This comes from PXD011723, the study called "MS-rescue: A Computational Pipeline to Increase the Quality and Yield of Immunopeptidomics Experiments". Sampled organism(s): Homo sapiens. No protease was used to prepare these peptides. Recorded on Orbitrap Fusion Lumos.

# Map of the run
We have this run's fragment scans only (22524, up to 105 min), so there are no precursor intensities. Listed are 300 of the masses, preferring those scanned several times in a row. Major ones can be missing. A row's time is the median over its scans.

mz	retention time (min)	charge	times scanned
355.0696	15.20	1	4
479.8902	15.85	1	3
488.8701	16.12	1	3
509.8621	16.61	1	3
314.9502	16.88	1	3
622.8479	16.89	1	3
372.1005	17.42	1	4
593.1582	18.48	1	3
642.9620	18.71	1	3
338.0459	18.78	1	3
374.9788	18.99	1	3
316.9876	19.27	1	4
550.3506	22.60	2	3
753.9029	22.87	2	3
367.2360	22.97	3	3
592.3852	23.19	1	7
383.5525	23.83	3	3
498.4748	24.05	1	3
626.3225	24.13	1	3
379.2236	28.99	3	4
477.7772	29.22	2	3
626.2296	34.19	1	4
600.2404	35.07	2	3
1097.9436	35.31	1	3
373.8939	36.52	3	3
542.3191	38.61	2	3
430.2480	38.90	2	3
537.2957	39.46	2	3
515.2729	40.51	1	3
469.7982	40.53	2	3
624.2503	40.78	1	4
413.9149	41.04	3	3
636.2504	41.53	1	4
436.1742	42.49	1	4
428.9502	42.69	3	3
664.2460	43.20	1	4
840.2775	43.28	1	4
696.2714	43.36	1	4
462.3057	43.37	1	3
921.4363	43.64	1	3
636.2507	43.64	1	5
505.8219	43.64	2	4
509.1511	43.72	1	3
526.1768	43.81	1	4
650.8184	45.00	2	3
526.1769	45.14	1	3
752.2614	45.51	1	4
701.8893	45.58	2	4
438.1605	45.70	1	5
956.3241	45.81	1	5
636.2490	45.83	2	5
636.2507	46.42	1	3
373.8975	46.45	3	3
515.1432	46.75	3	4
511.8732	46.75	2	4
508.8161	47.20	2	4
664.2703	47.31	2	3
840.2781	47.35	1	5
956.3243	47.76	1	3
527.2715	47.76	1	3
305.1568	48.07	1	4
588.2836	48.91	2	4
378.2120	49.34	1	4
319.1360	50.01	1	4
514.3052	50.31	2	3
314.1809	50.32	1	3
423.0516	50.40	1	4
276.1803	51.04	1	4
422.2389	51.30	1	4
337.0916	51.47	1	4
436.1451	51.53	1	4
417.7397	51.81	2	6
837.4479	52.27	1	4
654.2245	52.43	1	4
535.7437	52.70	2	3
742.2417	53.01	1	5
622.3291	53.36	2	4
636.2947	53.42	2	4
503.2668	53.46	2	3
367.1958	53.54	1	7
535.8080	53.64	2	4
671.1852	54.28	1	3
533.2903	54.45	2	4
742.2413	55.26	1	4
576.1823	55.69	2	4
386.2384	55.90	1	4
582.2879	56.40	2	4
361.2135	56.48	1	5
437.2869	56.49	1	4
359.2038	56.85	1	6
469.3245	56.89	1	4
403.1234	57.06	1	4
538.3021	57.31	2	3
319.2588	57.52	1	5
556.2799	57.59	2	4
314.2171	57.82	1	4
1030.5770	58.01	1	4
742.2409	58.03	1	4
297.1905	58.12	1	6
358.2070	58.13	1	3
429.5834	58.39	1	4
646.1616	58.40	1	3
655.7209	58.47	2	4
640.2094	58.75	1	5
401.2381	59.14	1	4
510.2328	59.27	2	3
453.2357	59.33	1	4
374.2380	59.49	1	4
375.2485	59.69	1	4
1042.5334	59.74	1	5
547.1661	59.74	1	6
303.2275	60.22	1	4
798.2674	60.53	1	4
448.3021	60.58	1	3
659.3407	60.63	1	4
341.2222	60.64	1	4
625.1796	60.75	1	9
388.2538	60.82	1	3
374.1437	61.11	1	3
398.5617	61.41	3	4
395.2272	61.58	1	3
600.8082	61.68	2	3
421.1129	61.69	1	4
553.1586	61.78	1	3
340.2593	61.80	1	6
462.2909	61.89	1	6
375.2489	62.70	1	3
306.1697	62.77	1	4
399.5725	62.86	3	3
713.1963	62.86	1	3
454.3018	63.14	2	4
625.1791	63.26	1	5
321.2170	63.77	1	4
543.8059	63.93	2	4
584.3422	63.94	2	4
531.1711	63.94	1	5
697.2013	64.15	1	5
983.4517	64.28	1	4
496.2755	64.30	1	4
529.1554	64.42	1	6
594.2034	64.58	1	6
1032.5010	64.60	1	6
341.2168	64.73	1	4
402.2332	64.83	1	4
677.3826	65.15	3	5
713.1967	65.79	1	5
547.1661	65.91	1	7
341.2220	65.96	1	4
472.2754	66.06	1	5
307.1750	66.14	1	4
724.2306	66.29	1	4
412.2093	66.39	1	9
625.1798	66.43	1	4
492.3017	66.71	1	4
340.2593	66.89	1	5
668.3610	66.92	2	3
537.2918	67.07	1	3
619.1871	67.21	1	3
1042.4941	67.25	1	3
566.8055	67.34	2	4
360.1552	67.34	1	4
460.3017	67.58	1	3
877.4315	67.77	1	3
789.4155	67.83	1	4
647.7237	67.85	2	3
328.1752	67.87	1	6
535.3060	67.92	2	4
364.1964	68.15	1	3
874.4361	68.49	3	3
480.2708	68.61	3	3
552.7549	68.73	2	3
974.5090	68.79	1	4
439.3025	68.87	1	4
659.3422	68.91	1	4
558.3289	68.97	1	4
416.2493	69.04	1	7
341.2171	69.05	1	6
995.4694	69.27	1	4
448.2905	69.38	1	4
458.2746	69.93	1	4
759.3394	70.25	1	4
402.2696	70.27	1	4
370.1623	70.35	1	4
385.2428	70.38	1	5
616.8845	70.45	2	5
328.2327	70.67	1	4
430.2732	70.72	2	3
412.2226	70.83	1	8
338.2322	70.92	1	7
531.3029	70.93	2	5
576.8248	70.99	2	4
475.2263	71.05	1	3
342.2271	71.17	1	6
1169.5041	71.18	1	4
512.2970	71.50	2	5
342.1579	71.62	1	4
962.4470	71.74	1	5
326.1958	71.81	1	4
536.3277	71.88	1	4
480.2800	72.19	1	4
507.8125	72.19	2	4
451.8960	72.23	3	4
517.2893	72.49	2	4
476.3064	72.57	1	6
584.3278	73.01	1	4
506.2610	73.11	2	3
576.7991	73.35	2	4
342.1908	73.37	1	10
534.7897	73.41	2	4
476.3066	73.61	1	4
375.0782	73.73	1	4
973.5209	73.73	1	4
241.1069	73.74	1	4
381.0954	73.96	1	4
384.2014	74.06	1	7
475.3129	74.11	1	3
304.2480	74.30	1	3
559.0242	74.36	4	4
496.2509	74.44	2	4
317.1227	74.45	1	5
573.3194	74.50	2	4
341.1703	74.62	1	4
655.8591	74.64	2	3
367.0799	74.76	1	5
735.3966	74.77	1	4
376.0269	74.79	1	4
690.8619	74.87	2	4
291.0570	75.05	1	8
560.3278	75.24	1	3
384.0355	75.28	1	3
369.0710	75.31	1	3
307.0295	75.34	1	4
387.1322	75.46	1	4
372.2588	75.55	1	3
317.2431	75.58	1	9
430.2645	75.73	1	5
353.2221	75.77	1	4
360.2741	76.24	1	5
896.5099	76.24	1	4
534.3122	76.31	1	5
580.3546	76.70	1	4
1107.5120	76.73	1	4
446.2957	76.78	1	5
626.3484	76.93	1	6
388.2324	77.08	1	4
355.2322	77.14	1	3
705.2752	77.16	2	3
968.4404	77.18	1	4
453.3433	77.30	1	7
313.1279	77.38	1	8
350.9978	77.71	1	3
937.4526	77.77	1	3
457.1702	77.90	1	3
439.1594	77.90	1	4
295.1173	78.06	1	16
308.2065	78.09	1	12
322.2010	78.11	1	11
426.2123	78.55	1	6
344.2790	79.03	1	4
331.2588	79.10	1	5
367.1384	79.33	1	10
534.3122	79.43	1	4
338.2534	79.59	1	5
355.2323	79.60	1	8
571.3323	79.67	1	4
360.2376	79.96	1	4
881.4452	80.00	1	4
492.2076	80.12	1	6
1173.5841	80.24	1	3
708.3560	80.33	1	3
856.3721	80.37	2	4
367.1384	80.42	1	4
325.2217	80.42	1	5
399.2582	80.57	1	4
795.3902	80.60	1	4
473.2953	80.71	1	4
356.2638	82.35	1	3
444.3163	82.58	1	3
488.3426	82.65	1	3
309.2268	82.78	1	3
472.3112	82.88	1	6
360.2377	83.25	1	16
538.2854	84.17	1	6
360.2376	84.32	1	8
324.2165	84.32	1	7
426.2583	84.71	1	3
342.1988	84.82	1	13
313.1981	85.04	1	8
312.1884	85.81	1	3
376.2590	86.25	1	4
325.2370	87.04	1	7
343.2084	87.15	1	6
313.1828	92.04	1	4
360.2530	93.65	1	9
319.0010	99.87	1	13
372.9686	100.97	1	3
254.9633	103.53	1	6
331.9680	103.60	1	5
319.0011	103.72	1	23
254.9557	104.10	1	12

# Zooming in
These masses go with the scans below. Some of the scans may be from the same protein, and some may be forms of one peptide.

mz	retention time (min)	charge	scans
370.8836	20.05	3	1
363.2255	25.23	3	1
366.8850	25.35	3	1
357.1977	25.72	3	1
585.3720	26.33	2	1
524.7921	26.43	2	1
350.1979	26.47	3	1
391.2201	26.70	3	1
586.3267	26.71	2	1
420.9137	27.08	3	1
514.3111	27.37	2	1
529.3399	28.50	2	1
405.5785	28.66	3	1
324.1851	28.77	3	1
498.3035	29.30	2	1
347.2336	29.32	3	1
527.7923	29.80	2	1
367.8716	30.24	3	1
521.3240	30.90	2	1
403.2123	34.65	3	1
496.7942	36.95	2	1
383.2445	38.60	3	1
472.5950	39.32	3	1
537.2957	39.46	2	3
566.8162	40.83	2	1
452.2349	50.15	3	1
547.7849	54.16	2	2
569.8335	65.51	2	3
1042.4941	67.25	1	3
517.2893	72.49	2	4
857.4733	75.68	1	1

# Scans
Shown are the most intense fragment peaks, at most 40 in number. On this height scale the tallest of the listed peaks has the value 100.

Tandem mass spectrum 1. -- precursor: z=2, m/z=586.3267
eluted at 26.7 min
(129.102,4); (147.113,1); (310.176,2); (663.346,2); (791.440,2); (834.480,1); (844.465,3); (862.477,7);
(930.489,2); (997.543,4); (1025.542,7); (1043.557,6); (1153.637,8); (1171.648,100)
Top candidate: RLYTEKAYK (99%)
Source protein: ATP-dependent RNA helicase DHX15 (DHX15, O43143)
Fragment assignments:
y1-H2O: 129.102
y1: 147.113
y2: 310.176
b5: 663.346
b6: 791.440
a7: 834.480
b7-H2O: 844.465
b7: 862.477
y8-H2O: 997.543
b8: 1025.542
p: 1171.648

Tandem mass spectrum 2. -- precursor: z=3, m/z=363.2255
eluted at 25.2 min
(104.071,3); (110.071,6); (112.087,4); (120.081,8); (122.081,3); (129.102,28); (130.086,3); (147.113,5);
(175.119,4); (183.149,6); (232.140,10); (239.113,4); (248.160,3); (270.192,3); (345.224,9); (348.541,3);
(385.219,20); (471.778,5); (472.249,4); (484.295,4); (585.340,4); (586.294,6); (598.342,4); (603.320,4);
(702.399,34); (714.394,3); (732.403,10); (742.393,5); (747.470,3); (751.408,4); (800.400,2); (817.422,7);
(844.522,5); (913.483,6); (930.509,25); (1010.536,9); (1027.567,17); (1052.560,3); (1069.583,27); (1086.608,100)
Top candidate: KVKFTVHTK (99%)
Source protein: Sorting nexin-5 (SNX5, Q9Y5X3) (or a close relative)
Fragment assignments:
immonium H: 110.071
immonium F: 120.081
y1-H2O: 129.102
y1-NH3: 130.086
y1: 147.113
y2: 248.160
y3: 385.219
y8-NH3^2+: 471.778
y5: 585.340
y6-H2O: 714.394
y6: 732.403
Probably co-isolated: RLDSNRIGR, 3+, precursor 362.88. Ions: y1 175.119, y2 232.140, b2 270.192, y3 345.224, b4 472.249, b5 586.294, y6 702.399, b6 742.393, y7 817.422, y8 930.509

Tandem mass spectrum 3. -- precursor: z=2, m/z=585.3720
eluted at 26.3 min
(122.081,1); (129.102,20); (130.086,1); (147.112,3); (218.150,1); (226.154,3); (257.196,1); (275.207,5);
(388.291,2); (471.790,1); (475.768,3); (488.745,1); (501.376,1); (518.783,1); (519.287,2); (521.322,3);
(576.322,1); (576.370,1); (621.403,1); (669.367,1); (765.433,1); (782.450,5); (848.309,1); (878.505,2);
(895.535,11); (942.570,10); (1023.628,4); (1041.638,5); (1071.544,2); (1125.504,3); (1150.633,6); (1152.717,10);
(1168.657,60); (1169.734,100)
Top candidate: KVNNNVLIKK (99%)
Source protein: Lysophospholipase D GDPD1 (GDPD1, Q8N9F7)
Fragment assignments:
y1-H2O: 129.102
y1-NH3: 130.086
y1: 147.112
y2-H2O: 257.196
y2: 275.207
y3: 388.291
y8^2+: 471.790
y4: 501.376
y9^2+: 521.322
p-H2O^2+: 576.370
b6: 669.367
b7: 782.450
b8-NH3: 878.505
b8: 895.535
y8: 942.570
b9: 1023.628
y9: 1041.638
p: 1169.734

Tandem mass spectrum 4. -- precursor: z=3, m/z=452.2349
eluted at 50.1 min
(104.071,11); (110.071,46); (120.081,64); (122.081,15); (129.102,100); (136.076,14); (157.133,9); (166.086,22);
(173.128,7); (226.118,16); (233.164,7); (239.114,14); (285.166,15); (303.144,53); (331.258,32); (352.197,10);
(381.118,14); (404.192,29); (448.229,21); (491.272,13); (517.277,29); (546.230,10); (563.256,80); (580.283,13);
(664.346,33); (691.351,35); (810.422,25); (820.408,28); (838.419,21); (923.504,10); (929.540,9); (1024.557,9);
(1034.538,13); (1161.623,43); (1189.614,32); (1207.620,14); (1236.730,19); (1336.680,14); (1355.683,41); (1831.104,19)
Top candidate: RQYDKFLTHF (99%)
Source protein: F-box only protein 33 (FBXO33, Q7Z6M2)
Fragment assignments:
immonium H: 110.071
immonium F: 120.081
immonium Y: 136.076
y1: 166.086
TH internal: 239.114
b2: 285.166
y2: 303.144
LTH internal: 352.197
y3: 404.192
b3: 448.229
y4: 517.277
b4-NH3: 546.230
b4: 563.256
y5: 664.346
b5: 691.351
a6: 810.422
b6-H2O: 820.408
b6: 838.419
b8-H2O: 1034.538
b9: 1189.614

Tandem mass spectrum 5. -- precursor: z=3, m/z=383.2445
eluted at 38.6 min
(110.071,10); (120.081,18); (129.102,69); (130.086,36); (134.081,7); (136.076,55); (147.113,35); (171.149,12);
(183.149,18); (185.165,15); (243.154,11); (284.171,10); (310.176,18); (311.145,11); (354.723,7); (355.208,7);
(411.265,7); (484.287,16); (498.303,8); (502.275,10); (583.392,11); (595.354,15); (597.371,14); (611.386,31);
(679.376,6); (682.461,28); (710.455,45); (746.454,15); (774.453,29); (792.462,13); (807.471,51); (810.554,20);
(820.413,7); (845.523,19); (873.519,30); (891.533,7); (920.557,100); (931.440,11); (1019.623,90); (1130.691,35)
Top candidate: KVIDRILYK (99%)
Source protein: Splicing factor 3B subunit 1 (SF3B1, O75533)
Fragment assignments:
y1-H2O: 129.102
y1-NH3: 130.086
immonium Y: 136.076
y1: 147.113
y2: 310.176
b6-NH3^2+: 354.723
b7-NH3^2+: 411.265
VIDR internal: 484.287
IDRI internal: 498.303
b5-NH3: 595.354
y6: 807.471
y7: 920.557
y8: 1019.623

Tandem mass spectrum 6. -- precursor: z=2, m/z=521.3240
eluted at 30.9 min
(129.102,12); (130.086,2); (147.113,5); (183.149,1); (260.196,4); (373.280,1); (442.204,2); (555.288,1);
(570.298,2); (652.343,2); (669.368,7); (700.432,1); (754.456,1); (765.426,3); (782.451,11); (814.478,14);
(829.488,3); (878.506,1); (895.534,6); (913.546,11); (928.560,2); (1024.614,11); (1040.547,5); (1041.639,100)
Relative to scan 3, the neutral mass is about 128.10 Da lighter. The peaks in common include scan 3's b6, b7, b8 and y1. Shifted by that mass: that scan's y3 to 260.196 (y2 here), y4 to 373.280 (y3 here), y8 to 814.478 (y7 here), y9 to 913.546 (y8 here).
Top candidate: KVNNNVLIK (99%)
Source protein: Lysophospholipase D GDPD1 (GDPD1, Q8N9F7)
Fragment assignments:
y1-H2O: 129.102
y1-NH3: 130.086
y1: 147.113
y2: 260.196
y3: 373.280
VNNN internal: 442.204
b5: 570.298
b6-NH3: 652.343
b6: 669.368
y6: 700.432
a7: 754.456
b7-NH3: 765.426
b7: 782.451
y7: 814.478
b8-NH3: 878.506
b8: 895.534
y8: 913.546
p: 1041.639

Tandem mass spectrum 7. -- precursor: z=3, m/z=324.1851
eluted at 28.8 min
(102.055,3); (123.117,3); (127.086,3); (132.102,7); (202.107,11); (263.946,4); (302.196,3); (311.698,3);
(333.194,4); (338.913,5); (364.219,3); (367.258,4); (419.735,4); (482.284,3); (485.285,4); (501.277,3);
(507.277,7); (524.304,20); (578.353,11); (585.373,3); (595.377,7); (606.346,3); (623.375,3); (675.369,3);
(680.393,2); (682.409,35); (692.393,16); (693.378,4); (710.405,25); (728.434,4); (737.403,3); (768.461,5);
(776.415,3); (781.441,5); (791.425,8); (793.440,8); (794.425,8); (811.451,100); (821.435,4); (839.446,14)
Top candidate: GPRGRVSEL (98%)
Source protein: Apoptosis-enhancing nuclease (AEN, Q8WTP8)
Fragment assignments:
immonium E: 102.055
a2: 127.086
y1: 132.102
b5-NH3: 507.277
b5: 524.304
a6: 595.377
b6-NH3: 606.346
b6: 623.375
a7: 682.409
b7-H2O: 692.393
b7-NH3: 693.378
b7: 710.405
a8: 811.451
b8-H2O: 821.435
b8: 839.446

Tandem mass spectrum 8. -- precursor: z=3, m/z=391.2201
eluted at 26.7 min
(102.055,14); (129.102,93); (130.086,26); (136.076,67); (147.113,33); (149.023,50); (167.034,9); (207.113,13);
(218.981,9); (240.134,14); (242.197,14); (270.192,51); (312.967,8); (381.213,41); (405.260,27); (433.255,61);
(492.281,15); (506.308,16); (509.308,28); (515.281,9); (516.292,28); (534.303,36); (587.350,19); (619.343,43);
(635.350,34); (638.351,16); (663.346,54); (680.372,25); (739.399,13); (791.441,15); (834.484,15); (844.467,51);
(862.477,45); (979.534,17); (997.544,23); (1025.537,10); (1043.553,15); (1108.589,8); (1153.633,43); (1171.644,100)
The same neutral mass as scan 1, in a different charge state and at about the same time. Shared peaks include that scan's b5, b6, b7, b8 and y1.
Top candidate: RLYTEKAYK (99%)
Source protein: ATP-dependent RNA helicase DHX15 (DHX15, O43143)
Fragment assignments:
immonium E: 102.055
y1-H2O: 129.102
y1-NH3: 130.086
immonium Y: 136.076
y1: 147.113
a2: 242.197
b2: 270.192
y3: 381.213
a3: 405.260
b3: 433.255
y4-NH3: 492.281
a4: 506.308
y4: 509.308
b4-H2O: 516.292
b4: 534.303
a5: 635.350
y5: 638.351
b5: 663.346
y6: 739.399
b6: 791.441
a7: 834.484
b7-H2O: 844.467
b7: 862.477
y8-H2O: 997.544
b8: 1025.537
p: 1171.644

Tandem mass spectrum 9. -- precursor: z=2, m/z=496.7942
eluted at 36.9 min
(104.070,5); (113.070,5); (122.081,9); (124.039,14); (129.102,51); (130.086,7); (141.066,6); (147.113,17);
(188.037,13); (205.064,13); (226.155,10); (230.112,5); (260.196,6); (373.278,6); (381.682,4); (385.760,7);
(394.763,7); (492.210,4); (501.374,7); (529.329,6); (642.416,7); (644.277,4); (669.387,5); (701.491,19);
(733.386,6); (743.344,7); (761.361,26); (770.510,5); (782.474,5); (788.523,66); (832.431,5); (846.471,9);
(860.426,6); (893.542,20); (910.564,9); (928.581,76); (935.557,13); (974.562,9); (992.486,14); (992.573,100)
Top candidate: GM[Oxidation]SSLKLLK (99%)
Source protein: Leukocyte surface antigen CD53 (CD53, P19397)
Fragment assignments:
y1-H2O: 129.102
y1-NH3: 130.086
b2-CH4SO: 141.066
y1: 147.113
b2: 205.064
y2: 260.196
y3: 373.278
y7-H2O^2+: 385.760
y7^2+: 394.763
b5: 492.210
y4: 501.374
b7-CH4SO: 669.387
y6: 701.491
b7: 733.386
y7-H2O: 770.510
b8-CH4SO: 782.474
y7: 788.523
b8: 846.471
y8: 935.557
p: 992.573

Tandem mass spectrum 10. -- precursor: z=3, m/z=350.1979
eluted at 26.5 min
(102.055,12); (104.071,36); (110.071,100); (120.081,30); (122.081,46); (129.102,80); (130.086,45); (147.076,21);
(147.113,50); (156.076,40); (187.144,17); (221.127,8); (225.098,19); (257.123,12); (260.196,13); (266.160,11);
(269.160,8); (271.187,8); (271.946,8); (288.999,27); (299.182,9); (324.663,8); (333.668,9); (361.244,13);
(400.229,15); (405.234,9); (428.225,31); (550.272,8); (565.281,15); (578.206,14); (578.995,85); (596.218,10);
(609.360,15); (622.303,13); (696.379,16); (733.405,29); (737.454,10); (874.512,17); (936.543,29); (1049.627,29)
Top candidate: SSHKTFTIK (99%)
Source protein: Ribosomal protein eL39-like 2 (RPL39L, Q96EH5)
Fragment assignments:
immonium H: 110.071
immonium F: 120.081
y1-H2O: 129.102
y1-NH3: 130.086
a2: 147.076
y1: 147.113
y2: 260.196
y3: 361.244
y5: 609.360
y6: 737.454
y7: 874.512

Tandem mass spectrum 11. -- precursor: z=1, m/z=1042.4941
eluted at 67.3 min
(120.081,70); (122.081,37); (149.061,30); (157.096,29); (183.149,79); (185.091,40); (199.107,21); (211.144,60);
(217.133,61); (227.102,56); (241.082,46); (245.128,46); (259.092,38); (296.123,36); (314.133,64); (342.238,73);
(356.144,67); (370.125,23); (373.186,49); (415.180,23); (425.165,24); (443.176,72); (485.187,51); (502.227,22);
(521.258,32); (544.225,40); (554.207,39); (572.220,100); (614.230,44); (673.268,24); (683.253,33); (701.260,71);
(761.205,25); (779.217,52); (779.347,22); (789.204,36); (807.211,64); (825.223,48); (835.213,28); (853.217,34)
Top candidate: SPEEEEPIL (99%)
Source protein: FERM domain-containing protein 8 (FRMD8, Q9BZ67) (or a close relative)
Fragment assignments:
a2: 157.096
b2: 185.091
b3: 314.133
y3: 342.238
PEE internal: 356.144
a4: 415.180
b4-H2O: 425.165
b4: 443.176
PEEE internal: 485.187
a5: 544.225
b5-H2O: 554.207
b5: 572.220
PEEEE internal: 614.230
a6: 673.268
b6-H2O: 683.253
b6: 701.260

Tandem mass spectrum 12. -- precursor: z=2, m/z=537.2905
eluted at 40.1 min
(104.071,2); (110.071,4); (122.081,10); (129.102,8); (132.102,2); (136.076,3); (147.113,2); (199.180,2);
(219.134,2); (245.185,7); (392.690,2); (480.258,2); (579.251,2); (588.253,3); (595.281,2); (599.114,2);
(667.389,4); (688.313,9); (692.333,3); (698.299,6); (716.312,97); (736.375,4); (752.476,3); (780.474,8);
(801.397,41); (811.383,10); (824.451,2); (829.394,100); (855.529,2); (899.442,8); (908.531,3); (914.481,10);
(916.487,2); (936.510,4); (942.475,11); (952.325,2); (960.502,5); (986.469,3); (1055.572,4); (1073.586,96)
Top candidate: HPSHEQIIL (99%)
Source protein: Zinc finger FYVE domain-containing protein 16 (ZFYVE16, Q7Z3T8)
Fragment assignments:
immonium H: 110.071
y1: 132.102
y2: 245.185
PSHEQ internal: 579.251
b5: 588.253
a6: 688.313
PSHEQI internal: 692.333
b6-H2O: 698.299
b6: 716.312
a7: 801.397
b7-H2O: 811.383
b7: 829.394
a8: 914.481
y8: 936.510
b8: 942.475

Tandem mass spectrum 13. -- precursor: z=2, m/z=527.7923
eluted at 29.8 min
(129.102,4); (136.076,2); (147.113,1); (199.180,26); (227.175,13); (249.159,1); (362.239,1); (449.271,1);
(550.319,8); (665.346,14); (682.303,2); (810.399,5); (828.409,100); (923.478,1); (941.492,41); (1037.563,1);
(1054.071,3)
Top candidate: ILYDTSSKK (99%)
Source protein: Protein NEDD1 (NEDD1, Q8NHV4)
Fragment assignments:
y1-H2O: 129.102
immonium Y: 136.076
y1: 147.113
a2: 199.180
b2: 227.175
y3: 362.239
y4: 449.271
y5: 550.319
y6: 665.346
y7-H2O: 810.399
y7: 828.409
y8-H2O: 923.478
y8: 941.492

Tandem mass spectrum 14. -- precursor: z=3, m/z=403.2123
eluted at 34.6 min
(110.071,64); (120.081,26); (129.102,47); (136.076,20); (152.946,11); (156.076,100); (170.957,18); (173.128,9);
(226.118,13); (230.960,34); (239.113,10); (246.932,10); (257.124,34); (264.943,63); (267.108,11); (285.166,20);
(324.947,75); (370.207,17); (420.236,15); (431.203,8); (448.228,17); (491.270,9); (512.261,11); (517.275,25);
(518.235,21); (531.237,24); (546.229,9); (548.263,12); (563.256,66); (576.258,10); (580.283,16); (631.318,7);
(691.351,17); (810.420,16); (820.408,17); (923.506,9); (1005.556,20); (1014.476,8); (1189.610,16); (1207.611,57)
Against scan 4, the neutral mass is about 147.07 Da lighter. Shared peaks include that scan's b2, b3, b4 and b5. Moved by the same mass: that scan's y2 to 156.076 (y1 here), y3 to 257.124 (y2 here), y4 to 370.207 (y3 here), y5 to 517.275 (y4 here).
Top candidate: RQYDKFLTH (99%)
Source protein: F-box only protein 33 (FBXO33, Q7Z6M2)
Fragment assignments:
immonium H: 110.071
immonium F: 120.081
immonium Y: 136.076
y1: 156.076
y2-H2O: 239.113
y2: 257.124
b2: 285.166
y3: 370.207
a3: 420.236
b3-NH3: 431.203
b3: 448.228
y4: 517.275
b4-NH3: 546.229
b4: 563.256
b5: 691.351
b6-H2O: 820.408
p: 1207.611

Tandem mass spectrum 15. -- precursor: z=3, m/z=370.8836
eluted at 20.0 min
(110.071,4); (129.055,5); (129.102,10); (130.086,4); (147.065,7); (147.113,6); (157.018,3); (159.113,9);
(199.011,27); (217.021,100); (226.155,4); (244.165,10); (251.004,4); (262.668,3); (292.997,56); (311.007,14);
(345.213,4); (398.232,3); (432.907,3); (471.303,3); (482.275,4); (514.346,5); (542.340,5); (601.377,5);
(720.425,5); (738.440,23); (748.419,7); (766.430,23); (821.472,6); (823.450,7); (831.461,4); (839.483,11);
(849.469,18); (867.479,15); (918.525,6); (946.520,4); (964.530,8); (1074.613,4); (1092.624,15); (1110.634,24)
Top candidate: SVRKASHTPK (99%)
Source protein: Ribosomal L1 domain-containing protein 1 (RSL1D1, O76021)
Fragment assignments:
immonium H: 110.071
y1-H2O: 129.102
y1-NH3: 130.086
y1: 147.113
a2: 159.113
y2-H2O: 226.155
y2: 244.165
b5-H2O^2+: 262.668
y3: 345.213
b4: 471.303
y4: 482.275
a5: 514.346
b5: 542.340
a7: 738.440
b7-H2O: 748.419
b7: 766.430
a8: 839.483
b8-H2O: 849.469
b8: 867.479
b9-H2O: 946.520
b9: 964.530
p: 1110.634

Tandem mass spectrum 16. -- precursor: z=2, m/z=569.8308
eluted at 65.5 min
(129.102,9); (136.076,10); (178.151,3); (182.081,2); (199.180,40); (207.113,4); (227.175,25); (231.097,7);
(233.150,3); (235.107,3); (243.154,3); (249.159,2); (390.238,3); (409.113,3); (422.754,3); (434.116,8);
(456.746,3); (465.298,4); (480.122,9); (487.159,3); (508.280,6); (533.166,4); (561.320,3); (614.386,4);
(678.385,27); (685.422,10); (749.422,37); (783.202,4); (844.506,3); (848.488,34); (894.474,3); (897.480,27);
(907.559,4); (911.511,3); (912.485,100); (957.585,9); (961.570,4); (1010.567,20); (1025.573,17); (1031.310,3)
Top candidate: ILYAGIM[Oxidation]LTK (99%)
Source protein: Trifunctional purine biosynthetic protein adenosine-3 (GART, P22102)
Fragment assignments:
y1-H2O: 129.102
immonium Y: 136.076
a2: 199.180
YA-CO internal: 207.113
b2: 227.175
YA internal: 235.107
b3: 390.238
y8^2+: 456.746
y4: 508.280
p-NH3^2+: 561.320
y6-CH4SO: 614.386
y6: 678.385
y7-CH4SO: 685.422
y7: 749.422
y8-CH4SO: 848.488
y8-H2O: 894.474
y8: 912.485
y9-CH4SO: 961.570
y9: 1025.573
Probably co-isolated: KIADRFLLY, 2+, precursor 569.83. Ions: y1 182.081, b7 844.506, y7 897.480, b8 957.585, y8 1010.567

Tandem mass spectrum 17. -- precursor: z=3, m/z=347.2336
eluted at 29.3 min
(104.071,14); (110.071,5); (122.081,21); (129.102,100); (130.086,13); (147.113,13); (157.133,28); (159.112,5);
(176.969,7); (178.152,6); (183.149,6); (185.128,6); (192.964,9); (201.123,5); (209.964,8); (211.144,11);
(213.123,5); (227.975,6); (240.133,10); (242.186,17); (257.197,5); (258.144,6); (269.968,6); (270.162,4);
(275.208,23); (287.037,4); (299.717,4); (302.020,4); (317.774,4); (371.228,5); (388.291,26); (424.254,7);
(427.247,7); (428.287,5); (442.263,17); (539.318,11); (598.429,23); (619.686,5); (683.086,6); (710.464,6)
Top candidate: ALKEPIIKK (99%)
Source protein: Methylcrotonoyl-CoA carboxylase beta chain, mitochondrial (MCCC2, Q9HCC0)
Fragment assignments:
y1-H2O: 129.102
y1-NH3: 130.086
y1: 147.113
a2: 157.133
b2: 185.128
b4-NH3^2+: 213.123
y2-H2O: 257.197
b5^2+: 270.162
y2: 275.208
y5^2+: 299.717
LKE internal: 371.228
y3: 388.291
b4-H2O: 424.254
y7^2+: 428.287
b4: 442.263
b5: 539.318
y5: 598.429

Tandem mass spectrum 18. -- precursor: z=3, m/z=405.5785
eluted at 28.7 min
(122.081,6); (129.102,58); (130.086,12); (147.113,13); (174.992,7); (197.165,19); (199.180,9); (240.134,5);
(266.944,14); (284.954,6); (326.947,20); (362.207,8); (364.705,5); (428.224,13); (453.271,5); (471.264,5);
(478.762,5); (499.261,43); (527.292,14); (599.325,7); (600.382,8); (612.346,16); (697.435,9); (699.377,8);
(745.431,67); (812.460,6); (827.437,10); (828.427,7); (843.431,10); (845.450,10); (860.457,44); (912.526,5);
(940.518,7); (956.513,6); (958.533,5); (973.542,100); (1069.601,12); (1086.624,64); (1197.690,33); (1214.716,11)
Top candidate: KILDNRISQK (99%)
Source protein: Mannose-6-phosphate isomerase (MPI, P34949)
Fragment assignments:
y1-H2O: 129.102
y1-NH3: 130.086
y1: 147.113
y3: 362.207
y6-NH3^2+: 364.705
b4-NH3: 453.271
NRIS internal: 471.264
y8-NH3^2+: 478.762
LDNR internal: 499.261
y6: 745.431
y7-NH3: 843.431
y7: 860.457
y8-NH3: 956.513
y8: 973.542
y9-NH3: 1069.601
y9: 1086.624
p: 1214.716

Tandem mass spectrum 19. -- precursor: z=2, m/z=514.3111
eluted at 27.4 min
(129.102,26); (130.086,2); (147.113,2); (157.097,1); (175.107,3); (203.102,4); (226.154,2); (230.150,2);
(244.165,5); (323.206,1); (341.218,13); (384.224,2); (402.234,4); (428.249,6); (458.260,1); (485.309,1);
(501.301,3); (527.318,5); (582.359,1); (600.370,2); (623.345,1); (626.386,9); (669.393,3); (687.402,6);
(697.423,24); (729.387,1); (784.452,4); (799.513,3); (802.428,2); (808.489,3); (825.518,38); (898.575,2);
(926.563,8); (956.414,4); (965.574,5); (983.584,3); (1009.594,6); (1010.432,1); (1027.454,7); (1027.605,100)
Top candidate: TTKAVVSPPK (99%)
Source protein: RANBP2-like and GRIP domain-containing protein 1 (RGPD1, P0DJD0) (or a close relative)
Fragment assignments:
y1-H2O: 129.102
y1-NH3: 130.086
y1: 147.113
a2: 175.107
b2: 203.102
y2-H2O: 226.154
TK internal: 230.150
y2: 244.165
y3-H2O: 323.206
y3: 341.218
b4-H2O: 384.224
b4: 402.234
y4: 428.249
b5: 501.301
y5: 527.318
b6-H2O: 582.359
b6: 600.370
y6: 626.386
b7-H2O: 669.393
b7: 687.402
y7: 697.423
b8: 784.452
y8-NH3: 808.489
y8: 825.518
y9: 926.563
p: 1027.605

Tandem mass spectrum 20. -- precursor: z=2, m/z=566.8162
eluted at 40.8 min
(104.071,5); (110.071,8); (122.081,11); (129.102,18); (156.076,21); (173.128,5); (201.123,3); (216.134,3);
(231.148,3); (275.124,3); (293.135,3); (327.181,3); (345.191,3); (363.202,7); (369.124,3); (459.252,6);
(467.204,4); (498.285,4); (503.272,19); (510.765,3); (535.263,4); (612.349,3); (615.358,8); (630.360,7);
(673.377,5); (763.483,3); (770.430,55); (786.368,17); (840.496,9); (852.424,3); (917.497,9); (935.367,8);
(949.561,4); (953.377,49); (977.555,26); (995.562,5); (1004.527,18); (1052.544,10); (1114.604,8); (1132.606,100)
Top candidate: KSFPGIPLHH (99%)
Source protein: Cyclin-dependent kinase 7 (CDK7, P50613)
Fragment assignments:
immonium H: 110.071
y1: 156.076
b2: 216.134
y2-H2O: 275.124
y2: 293.135
b3-H2O: 345.191
b3: 363.202
y8^2+: 459.252
y4: 503.272
b6-H2O: 612.349
PGIPLH internal: 615.358
b6: 630.360
y6: 673.377
y7: 770.430
b8: 840.496
y8: 917.497
a9: 949.561
b9: 977.555
y9: 1004.527

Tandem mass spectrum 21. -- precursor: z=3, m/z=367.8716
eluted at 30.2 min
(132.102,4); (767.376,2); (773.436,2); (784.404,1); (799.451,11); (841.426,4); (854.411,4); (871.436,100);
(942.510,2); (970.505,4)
Top candidate: SPRTRTGDVL (60%) / other (40%)
Source protein: Probable ATP-dependent RNA helicase DDX20 (DDX20, Q9UHI6), if the peptide is right
Fragment assignments:
y1: 132.102
b8-NH3: 854.411
b8: 871.436
a9: 942.510
b9: 970.505

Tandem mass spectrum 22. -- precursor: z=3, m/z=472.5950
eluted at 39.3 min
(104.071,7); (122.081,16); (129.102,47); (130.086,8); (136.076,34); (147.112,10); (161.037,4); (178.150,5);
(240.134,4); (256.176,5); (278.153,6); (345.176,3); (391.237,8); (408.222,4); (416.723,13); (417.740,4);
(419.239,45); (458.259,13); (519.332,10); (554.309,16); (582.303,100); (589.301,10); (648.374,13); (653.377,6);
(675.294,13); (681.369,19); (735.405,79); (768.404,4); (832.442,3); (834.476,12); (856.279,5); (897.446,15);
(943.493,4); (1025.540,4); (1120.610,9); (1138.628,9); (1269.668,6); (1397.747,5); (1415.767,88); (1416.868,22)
Top candidate: RVYYVSEKIMK (99%)
Source protein: 60S ribosome subunit biogenesis protein NIP7 homolog (NIP7, Q9Y221)
Fragment assignments:
y1-H2O: 129.102
y1-NH3: 130.086
immonium Y: 136.076
y1: 147.112
b2: 256.176
y2: 278.153
SEK internal: 345.176
y3: 391.237
y7^2+: 417.740
b3: 419.239
SEKI internal: 458.259
y4: 519.332
a4: 554.309
b4: 582.303
y5: 648.374
a5: 653.377
b5: 681.369
y6: 735.405
b6: 768.404
y7: 834.476
b7: 897.446
b8: 1025.540
b9-H2O: 1120.610
b9: 1138.628
b10: 1269.668
p: 1415.767

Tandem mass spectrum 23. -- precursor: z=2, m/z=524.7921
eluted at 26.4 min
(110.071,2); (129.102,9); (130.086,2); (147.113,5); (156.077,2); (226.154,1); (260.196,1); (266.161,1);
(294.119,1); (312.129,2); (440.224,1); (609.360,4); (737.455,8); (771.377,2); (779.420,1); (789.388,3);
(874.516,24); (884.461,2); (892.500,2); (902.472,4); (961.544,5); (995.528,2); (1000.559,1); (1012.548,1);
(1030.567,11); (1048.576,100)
Same neutral mass as scan 10, at another charge and at about the same time. The peaks in common include that scan's y1, y2, y5, y6 and y7.
Top candidate: SSHKTFTIK (99%)
Source protein: Ribosomal protein eL39-like 2 (RPL39L, Q96EH5)
Fragment assignments:
immonium H: 110.071
y1-H2O: 129.102
y1-NH3: 130.086
y1: 147.113
y2: 260.196
b3-H2O: 294.119
b3: 312.129
b4: 440.224
y5: 609.360
y6: 737.455
b7-H2O: 771.377
b7: 789.388
y7: 874.516
b8-H2O: 884.461
b8: 902.472
y8: 961.544
p: 1048.576

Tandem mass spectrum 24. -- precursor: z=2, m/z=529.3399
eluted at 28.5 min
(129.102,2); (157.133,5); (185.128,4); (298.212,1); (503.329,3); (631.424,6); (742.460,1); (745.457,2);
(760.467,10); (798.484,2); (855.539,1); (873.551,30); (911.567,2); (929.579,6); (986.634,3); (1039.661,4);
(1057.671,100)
Top candidate: AILEKSRLK (99%)
Source protein: Pre-mRNA-processing factor 6 (PRPF6, O94906)
Fragment assignments:
y1-H2O: 129.102
a2: 157.133
b2: 185.128
b3: 298.212
y4: 503.329
y5: 631.424
y6-H2O: 742.460
y6: 760.467
b7: 798.484
y7-H2O: 855.539
y7: 873.551
b8: 911.567
y8: 986.634
p: 1057.671

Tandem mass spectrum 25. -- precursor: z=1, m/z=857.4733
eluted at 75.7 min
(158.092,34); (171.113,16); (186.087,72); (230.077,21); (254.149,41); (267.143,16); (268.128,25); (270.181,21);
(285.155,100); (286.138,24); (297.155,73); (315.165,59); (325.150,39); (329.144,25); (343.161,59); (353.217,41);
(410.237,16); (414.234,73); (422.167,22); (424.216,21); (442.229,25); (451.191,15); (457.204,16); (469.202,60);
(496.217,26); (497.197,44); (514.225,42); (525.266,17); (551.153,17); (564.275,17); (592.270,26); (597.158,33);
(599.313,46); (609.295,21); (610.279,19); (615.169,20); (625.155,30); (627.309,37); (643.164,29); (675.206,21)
Top candidate: NAVGDGIVL (95%)
Source protein: Plastin-2 (LCP1, P13796)
Fragment assignments:
a2: 158.092
b2: 186.087
GDG internal: 230.077
GIV internal: 270.181
b3: 285.155
DGI internal: 286.138
b4-NH3: 325.150
VGDG internal: 329.144
AVGD internal: 343.161
b5: 457.204
b6-H2O: 496.217
b6-NH3: 497.197
b6: 514.225
a7: 599.313
b7-H2O: 609.295
b7-NH3: 610.279
b7: 627.309

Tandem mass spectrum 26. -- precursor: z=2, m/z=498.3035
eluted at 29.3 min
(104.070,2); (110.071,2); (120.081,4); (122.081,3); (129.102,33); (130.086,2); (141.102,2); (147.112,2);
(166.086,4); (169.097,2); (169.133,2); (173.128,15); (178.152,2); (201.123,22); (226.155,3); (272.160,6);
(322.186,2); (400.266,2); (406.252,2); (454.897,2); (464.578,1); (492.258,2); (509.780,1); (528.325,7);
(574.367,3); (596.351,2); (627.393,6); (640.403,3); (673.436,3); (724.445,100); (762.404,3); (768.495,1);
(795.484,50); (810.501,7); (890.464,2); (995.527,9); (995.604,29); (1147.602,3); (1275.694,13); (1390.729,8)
Top candidate: SLAPVQRPK (99%)
Source protein: FERM domain-containing protein 8 (FRMD8, Q9BZ67)
Fragment assignments:
y1-H2O: 129.102
y1-NH3: 130.086
AP-CO internal: 141.102
y1: 147.112
AP internal: 169.097
a2: 173.128
b2: 201.123
y2-H2O: 226.155
b3: 272.160
y3: 400.266
y4: 528.325
y5: 627.393
y6: 724.445
y7: 795.484
p: 995.604

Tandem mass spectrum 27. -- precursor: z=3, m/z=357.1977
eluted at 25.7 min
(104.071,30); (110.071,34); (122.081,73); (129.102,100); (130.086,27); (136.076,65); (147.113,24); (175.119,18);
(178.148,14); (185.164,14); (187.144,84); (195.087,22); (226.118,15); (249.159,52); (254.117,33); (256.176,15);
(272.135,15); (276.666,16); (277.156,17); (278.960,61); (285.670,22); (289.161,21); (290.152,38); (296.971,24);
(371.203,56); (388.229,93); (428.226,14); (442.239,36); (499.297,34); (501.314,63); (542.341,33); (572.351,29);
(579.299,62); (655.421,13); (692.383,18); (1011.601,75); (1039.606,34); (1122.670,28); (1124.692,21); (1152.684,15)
Top candidate: TLYIHGHTK (99%)
Source protein: Arf-GAP with Rho-GAP domain, ANK repeat and PH domain-containing protein 2 (ARAP2, Q8WZ64)
Fragment assignments:
immonium H: 110.071
y1-H2O: 129.102
y1-NH3: 130.086
immonium Y: 136.076
y1: 147.113
a2: 187.144
y5^2+: 290.152
y7^2+: 428.226
y4: 442.239
y5: 579.299
y6: 692.383

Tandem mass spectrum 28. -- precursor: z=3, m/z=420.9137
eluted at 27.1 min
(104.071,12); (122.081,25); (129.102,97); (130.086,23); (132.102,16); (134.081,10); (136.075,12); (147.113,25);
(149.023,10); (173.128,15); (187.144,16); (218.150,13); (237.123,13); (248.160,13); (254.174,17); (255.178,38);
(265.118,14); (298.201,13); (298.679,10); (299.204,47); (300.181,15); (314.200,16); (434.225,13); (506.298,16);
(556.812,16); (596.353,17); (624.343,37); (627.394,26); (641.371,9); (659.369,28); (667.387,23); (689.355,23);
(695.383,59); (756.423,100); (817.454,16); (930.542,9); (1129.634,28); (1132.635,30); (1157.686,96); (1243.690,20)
Top candidate: KTTLKNREASL (90%)
Source protein: Spectrin beta chain, non-erythrocytic 1 (SPTBN1, Q01082)
Fragment assignments:
y1: 132.102
b10-NH3^2+: 556.812
y6: 689.355
y7: 817.454
y8: 930.542
b10: 1129.634
y10: 1132.635
Probably co-isolated: KTYIPPKGETK, 3+, precursor 421.24. Ions: y1 147.113, y2 248.160, y4 434.225, b4 506.298, y6 659.369, y7 756.423

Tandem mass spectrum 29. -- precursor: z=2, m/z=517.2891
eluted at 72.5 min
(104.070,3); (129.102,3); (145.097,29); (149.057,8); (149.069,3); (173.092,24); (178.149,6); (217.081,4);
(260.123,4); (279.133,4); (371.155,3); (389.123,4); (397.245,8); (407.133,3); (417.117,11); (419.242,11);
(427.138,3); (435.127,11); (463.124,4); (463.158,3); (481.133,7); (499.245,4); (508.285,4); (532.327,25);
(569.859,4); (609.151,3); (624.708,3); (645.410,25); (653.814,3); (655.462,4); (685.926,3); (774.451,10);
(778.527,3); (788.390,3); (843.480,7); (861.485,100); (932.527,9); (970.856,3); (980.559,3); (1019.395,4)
Top candidate: TASELLMRL (99%)
Source protein: Spectrin beta chain, non-erythrocytic 1 (SPTBN1, Q01082)
Fragment assignments:
a2: 145.097
b2: 173.092
SE internal: 217.081
b3: 260.123
b4-H2O: 371.155
y3: 419.242
p-H2O^2+: 508.285
y4: 532.327
y5: 645.410
y6: 774.451
y7-H2O: 843.480
y7: 861.485
y8: 932.527

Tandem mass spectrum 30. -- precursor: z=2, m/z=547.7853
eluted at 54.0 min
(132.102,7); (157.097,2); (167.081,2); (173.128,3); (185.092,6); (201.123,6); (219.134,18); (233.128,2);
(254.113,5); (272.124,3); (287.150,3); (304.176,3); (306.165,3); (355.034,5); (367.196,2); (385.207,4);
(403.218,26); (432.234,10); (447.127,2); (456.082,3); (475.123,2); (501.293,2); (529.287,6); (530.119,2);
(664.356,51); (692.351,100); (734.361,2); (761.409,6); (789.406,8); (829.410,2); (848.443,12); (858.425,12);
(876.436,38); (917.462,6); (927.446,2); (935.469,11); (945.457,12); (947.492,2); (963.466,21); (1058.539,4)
Top candidate: FRQPYPSSL (99%)
Source protein: Lymphoid enhancer-binding factor 1 (LEF1, Q9UJU2)
Fragment assignments:
y1: 132.102
PS-CO internal: 157.097
PS-H2O internal: 167.081
PS internal: 185.092
y2-H2O: 201.123
y2: 219.134
PSS-H2O internal: 254.113
PSS internal: 272.124
b2-NH3: 287.150
b2: 304.176
y3: 306.165
y4-H2O: 385.207
y4: 403.218
b3: 432.234
a4: 501.293
b4: 529.287
a5: 664.356
b5: 692.351
a6: 761.409
b6: 789.406
a7: 848.443
b7-H2O: 858.425
b7: 876.436
a8: 935.469
b8-H2O: 945.457
y8: 947.492
b8: 963.466

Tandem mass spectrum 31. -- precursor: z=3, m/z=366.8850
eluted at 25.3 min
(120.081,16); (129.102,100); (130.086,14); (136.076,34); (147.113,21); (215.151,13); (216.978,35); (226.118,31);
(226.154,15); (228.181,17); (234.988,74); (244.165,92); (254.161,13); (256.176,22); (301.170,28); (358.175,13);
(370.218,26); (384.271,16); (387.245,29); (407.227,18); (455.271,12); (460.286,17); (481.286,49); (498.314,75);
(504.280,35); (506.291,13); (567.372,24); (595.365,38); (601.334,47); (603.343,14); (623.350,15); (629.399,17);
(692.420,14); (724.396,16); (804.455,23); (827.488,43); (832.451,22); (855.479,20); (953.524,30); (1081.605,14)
Top candidate: RVNKPPYPK (99%)
Source protein: Plastin-2 (LCP1, P13796)
Fragment assignments:
b2-NH3^2+: 120.081
y1-H2O: 129.102
y1-NH3: 130.086
immonium Y: 136.076
y1: 147.113
y2-H2O: 226.154
a2: 228.181
y2: 244.165
b2: 256.176
y5^2+: 301.170
PPY internal: 358.175
b3: 370.218
y3: 407.227
b4-NH3: 481.286
b4: 498.314
y4: 504.280
a5: 567.372
b5: 595.365
y5: 601.334
b6: 692.420
a7: 827.488
b7: 855.479

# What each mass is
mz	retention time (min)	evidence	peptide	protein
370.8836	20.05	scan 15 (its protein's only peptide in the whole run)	SVRKASHTPK	RSL1D1 (rests on one peptide)
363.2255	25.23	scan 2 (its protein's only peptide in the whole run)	KVKFTVHTK	SNX5 (or a close relative) (rests on one peptide)
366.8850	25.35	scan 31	RVNKPPYPK	LCP1
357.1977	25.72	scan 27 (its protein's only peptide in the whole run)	TLYIHGHTK	ARAP2 (rests on one peptide)
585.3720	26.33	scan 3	KVNNNVLIKK	GDPD1
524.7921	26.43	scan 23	SSHKTFTIK	RPL39L
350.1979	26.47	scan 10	SSHKTFTIK	RPL39L
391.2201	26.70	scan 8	RLYTEKAYK	DHX15
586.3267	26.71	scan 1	RLYTEKAYK	DHX15
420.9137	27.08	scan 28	KTTLKNREASL	SPTBN1
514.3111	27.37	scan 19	TTKAVVSPPK	RGPD1 (or a close relative)
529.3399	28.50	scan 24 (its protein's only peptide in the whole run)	AILEKSRLK	PRPF6 (rests on one peptide)
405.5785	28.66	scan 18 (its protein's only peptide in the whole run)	KILDNRISQK	MPI (rests on one peptide)
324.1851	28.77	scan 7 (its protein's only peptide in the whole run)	GPRGRVSEL	AEN (rests on one peptide)
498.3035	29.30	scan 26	SLAPVQRPK	FRMD8
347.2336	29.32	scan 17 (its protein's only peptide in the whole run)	ALKEPIIKK	MCCC2 (rests on one peptide)
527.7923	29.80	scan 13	ILYDTSSKK	NEDD1
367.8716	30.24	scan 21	SPRTRTGDVL (uncertain)	DDX20, if the peptide is right
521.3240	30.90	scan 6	KVNNNVLIK	GDPD1
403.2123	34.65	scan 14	RQYDKFLTH	FBXO33
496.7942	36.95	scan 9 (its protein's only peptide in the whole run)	GM[Oxidation]SSLKLLK	CD53 (rests on one peptide)
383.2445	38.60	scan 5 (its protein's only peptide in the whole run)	KVIDRILYK	SF3B1 (rests on one peptide)
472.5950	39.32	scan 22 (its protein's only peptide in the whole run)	RVYYVSEKIMK	NIP7 (rests on one peptide)
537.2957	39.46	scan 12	HPSHEQIIL	ZFYVE16
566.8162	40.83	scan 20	KSFPGIPLHH	CDK7
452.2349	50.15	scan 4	RQYDKFLTHF	FBXO33
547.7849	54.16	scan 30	FRQPYPSSL	LEF1
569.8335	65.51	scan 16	ILYAGIM[Oxidation]LTK	GART
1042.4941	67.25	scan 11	SPEEEEPIL	FRMD8 (or a close relative)
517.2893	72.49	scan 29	TASELLMRL	SPTBN1
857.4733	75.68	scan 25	NAVGDGIVL	LCP1

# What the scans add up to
- Scans 3 and 6: 2 peptides of Lysophospholipase D GDPD1 (GDPD1, Q8N9F7). These scans cover residues 153-162 of its 314 residues.
- Scans 4 and 14: 2 peptides of F-box only protein 33 (FBXO33, Q7Z6M2). These scans cover residues 416-425 of its 555 residues.
- Scans 11 and 26: 2 peptides of FERM domain-containing protein 8 (FRMD8, Q9BZ67). These scans cover residues 326-334 and 394-402 of its 464 residues. 1 of the peptides could also come from a close relative.
- Scans 25 and 31: 2 peptides of Plastin-2 (LCP1, P13796). These scans cover residues 155-163 and 441-449 of its 627 residues.
- Scans 28 and 29: 2 peptides of Spectrin beta chain, non-erythrocytic 1 (SPTBN1, Q01082). These scans cover residues 1048-1058 and 1263-1271 of its 2364 residues.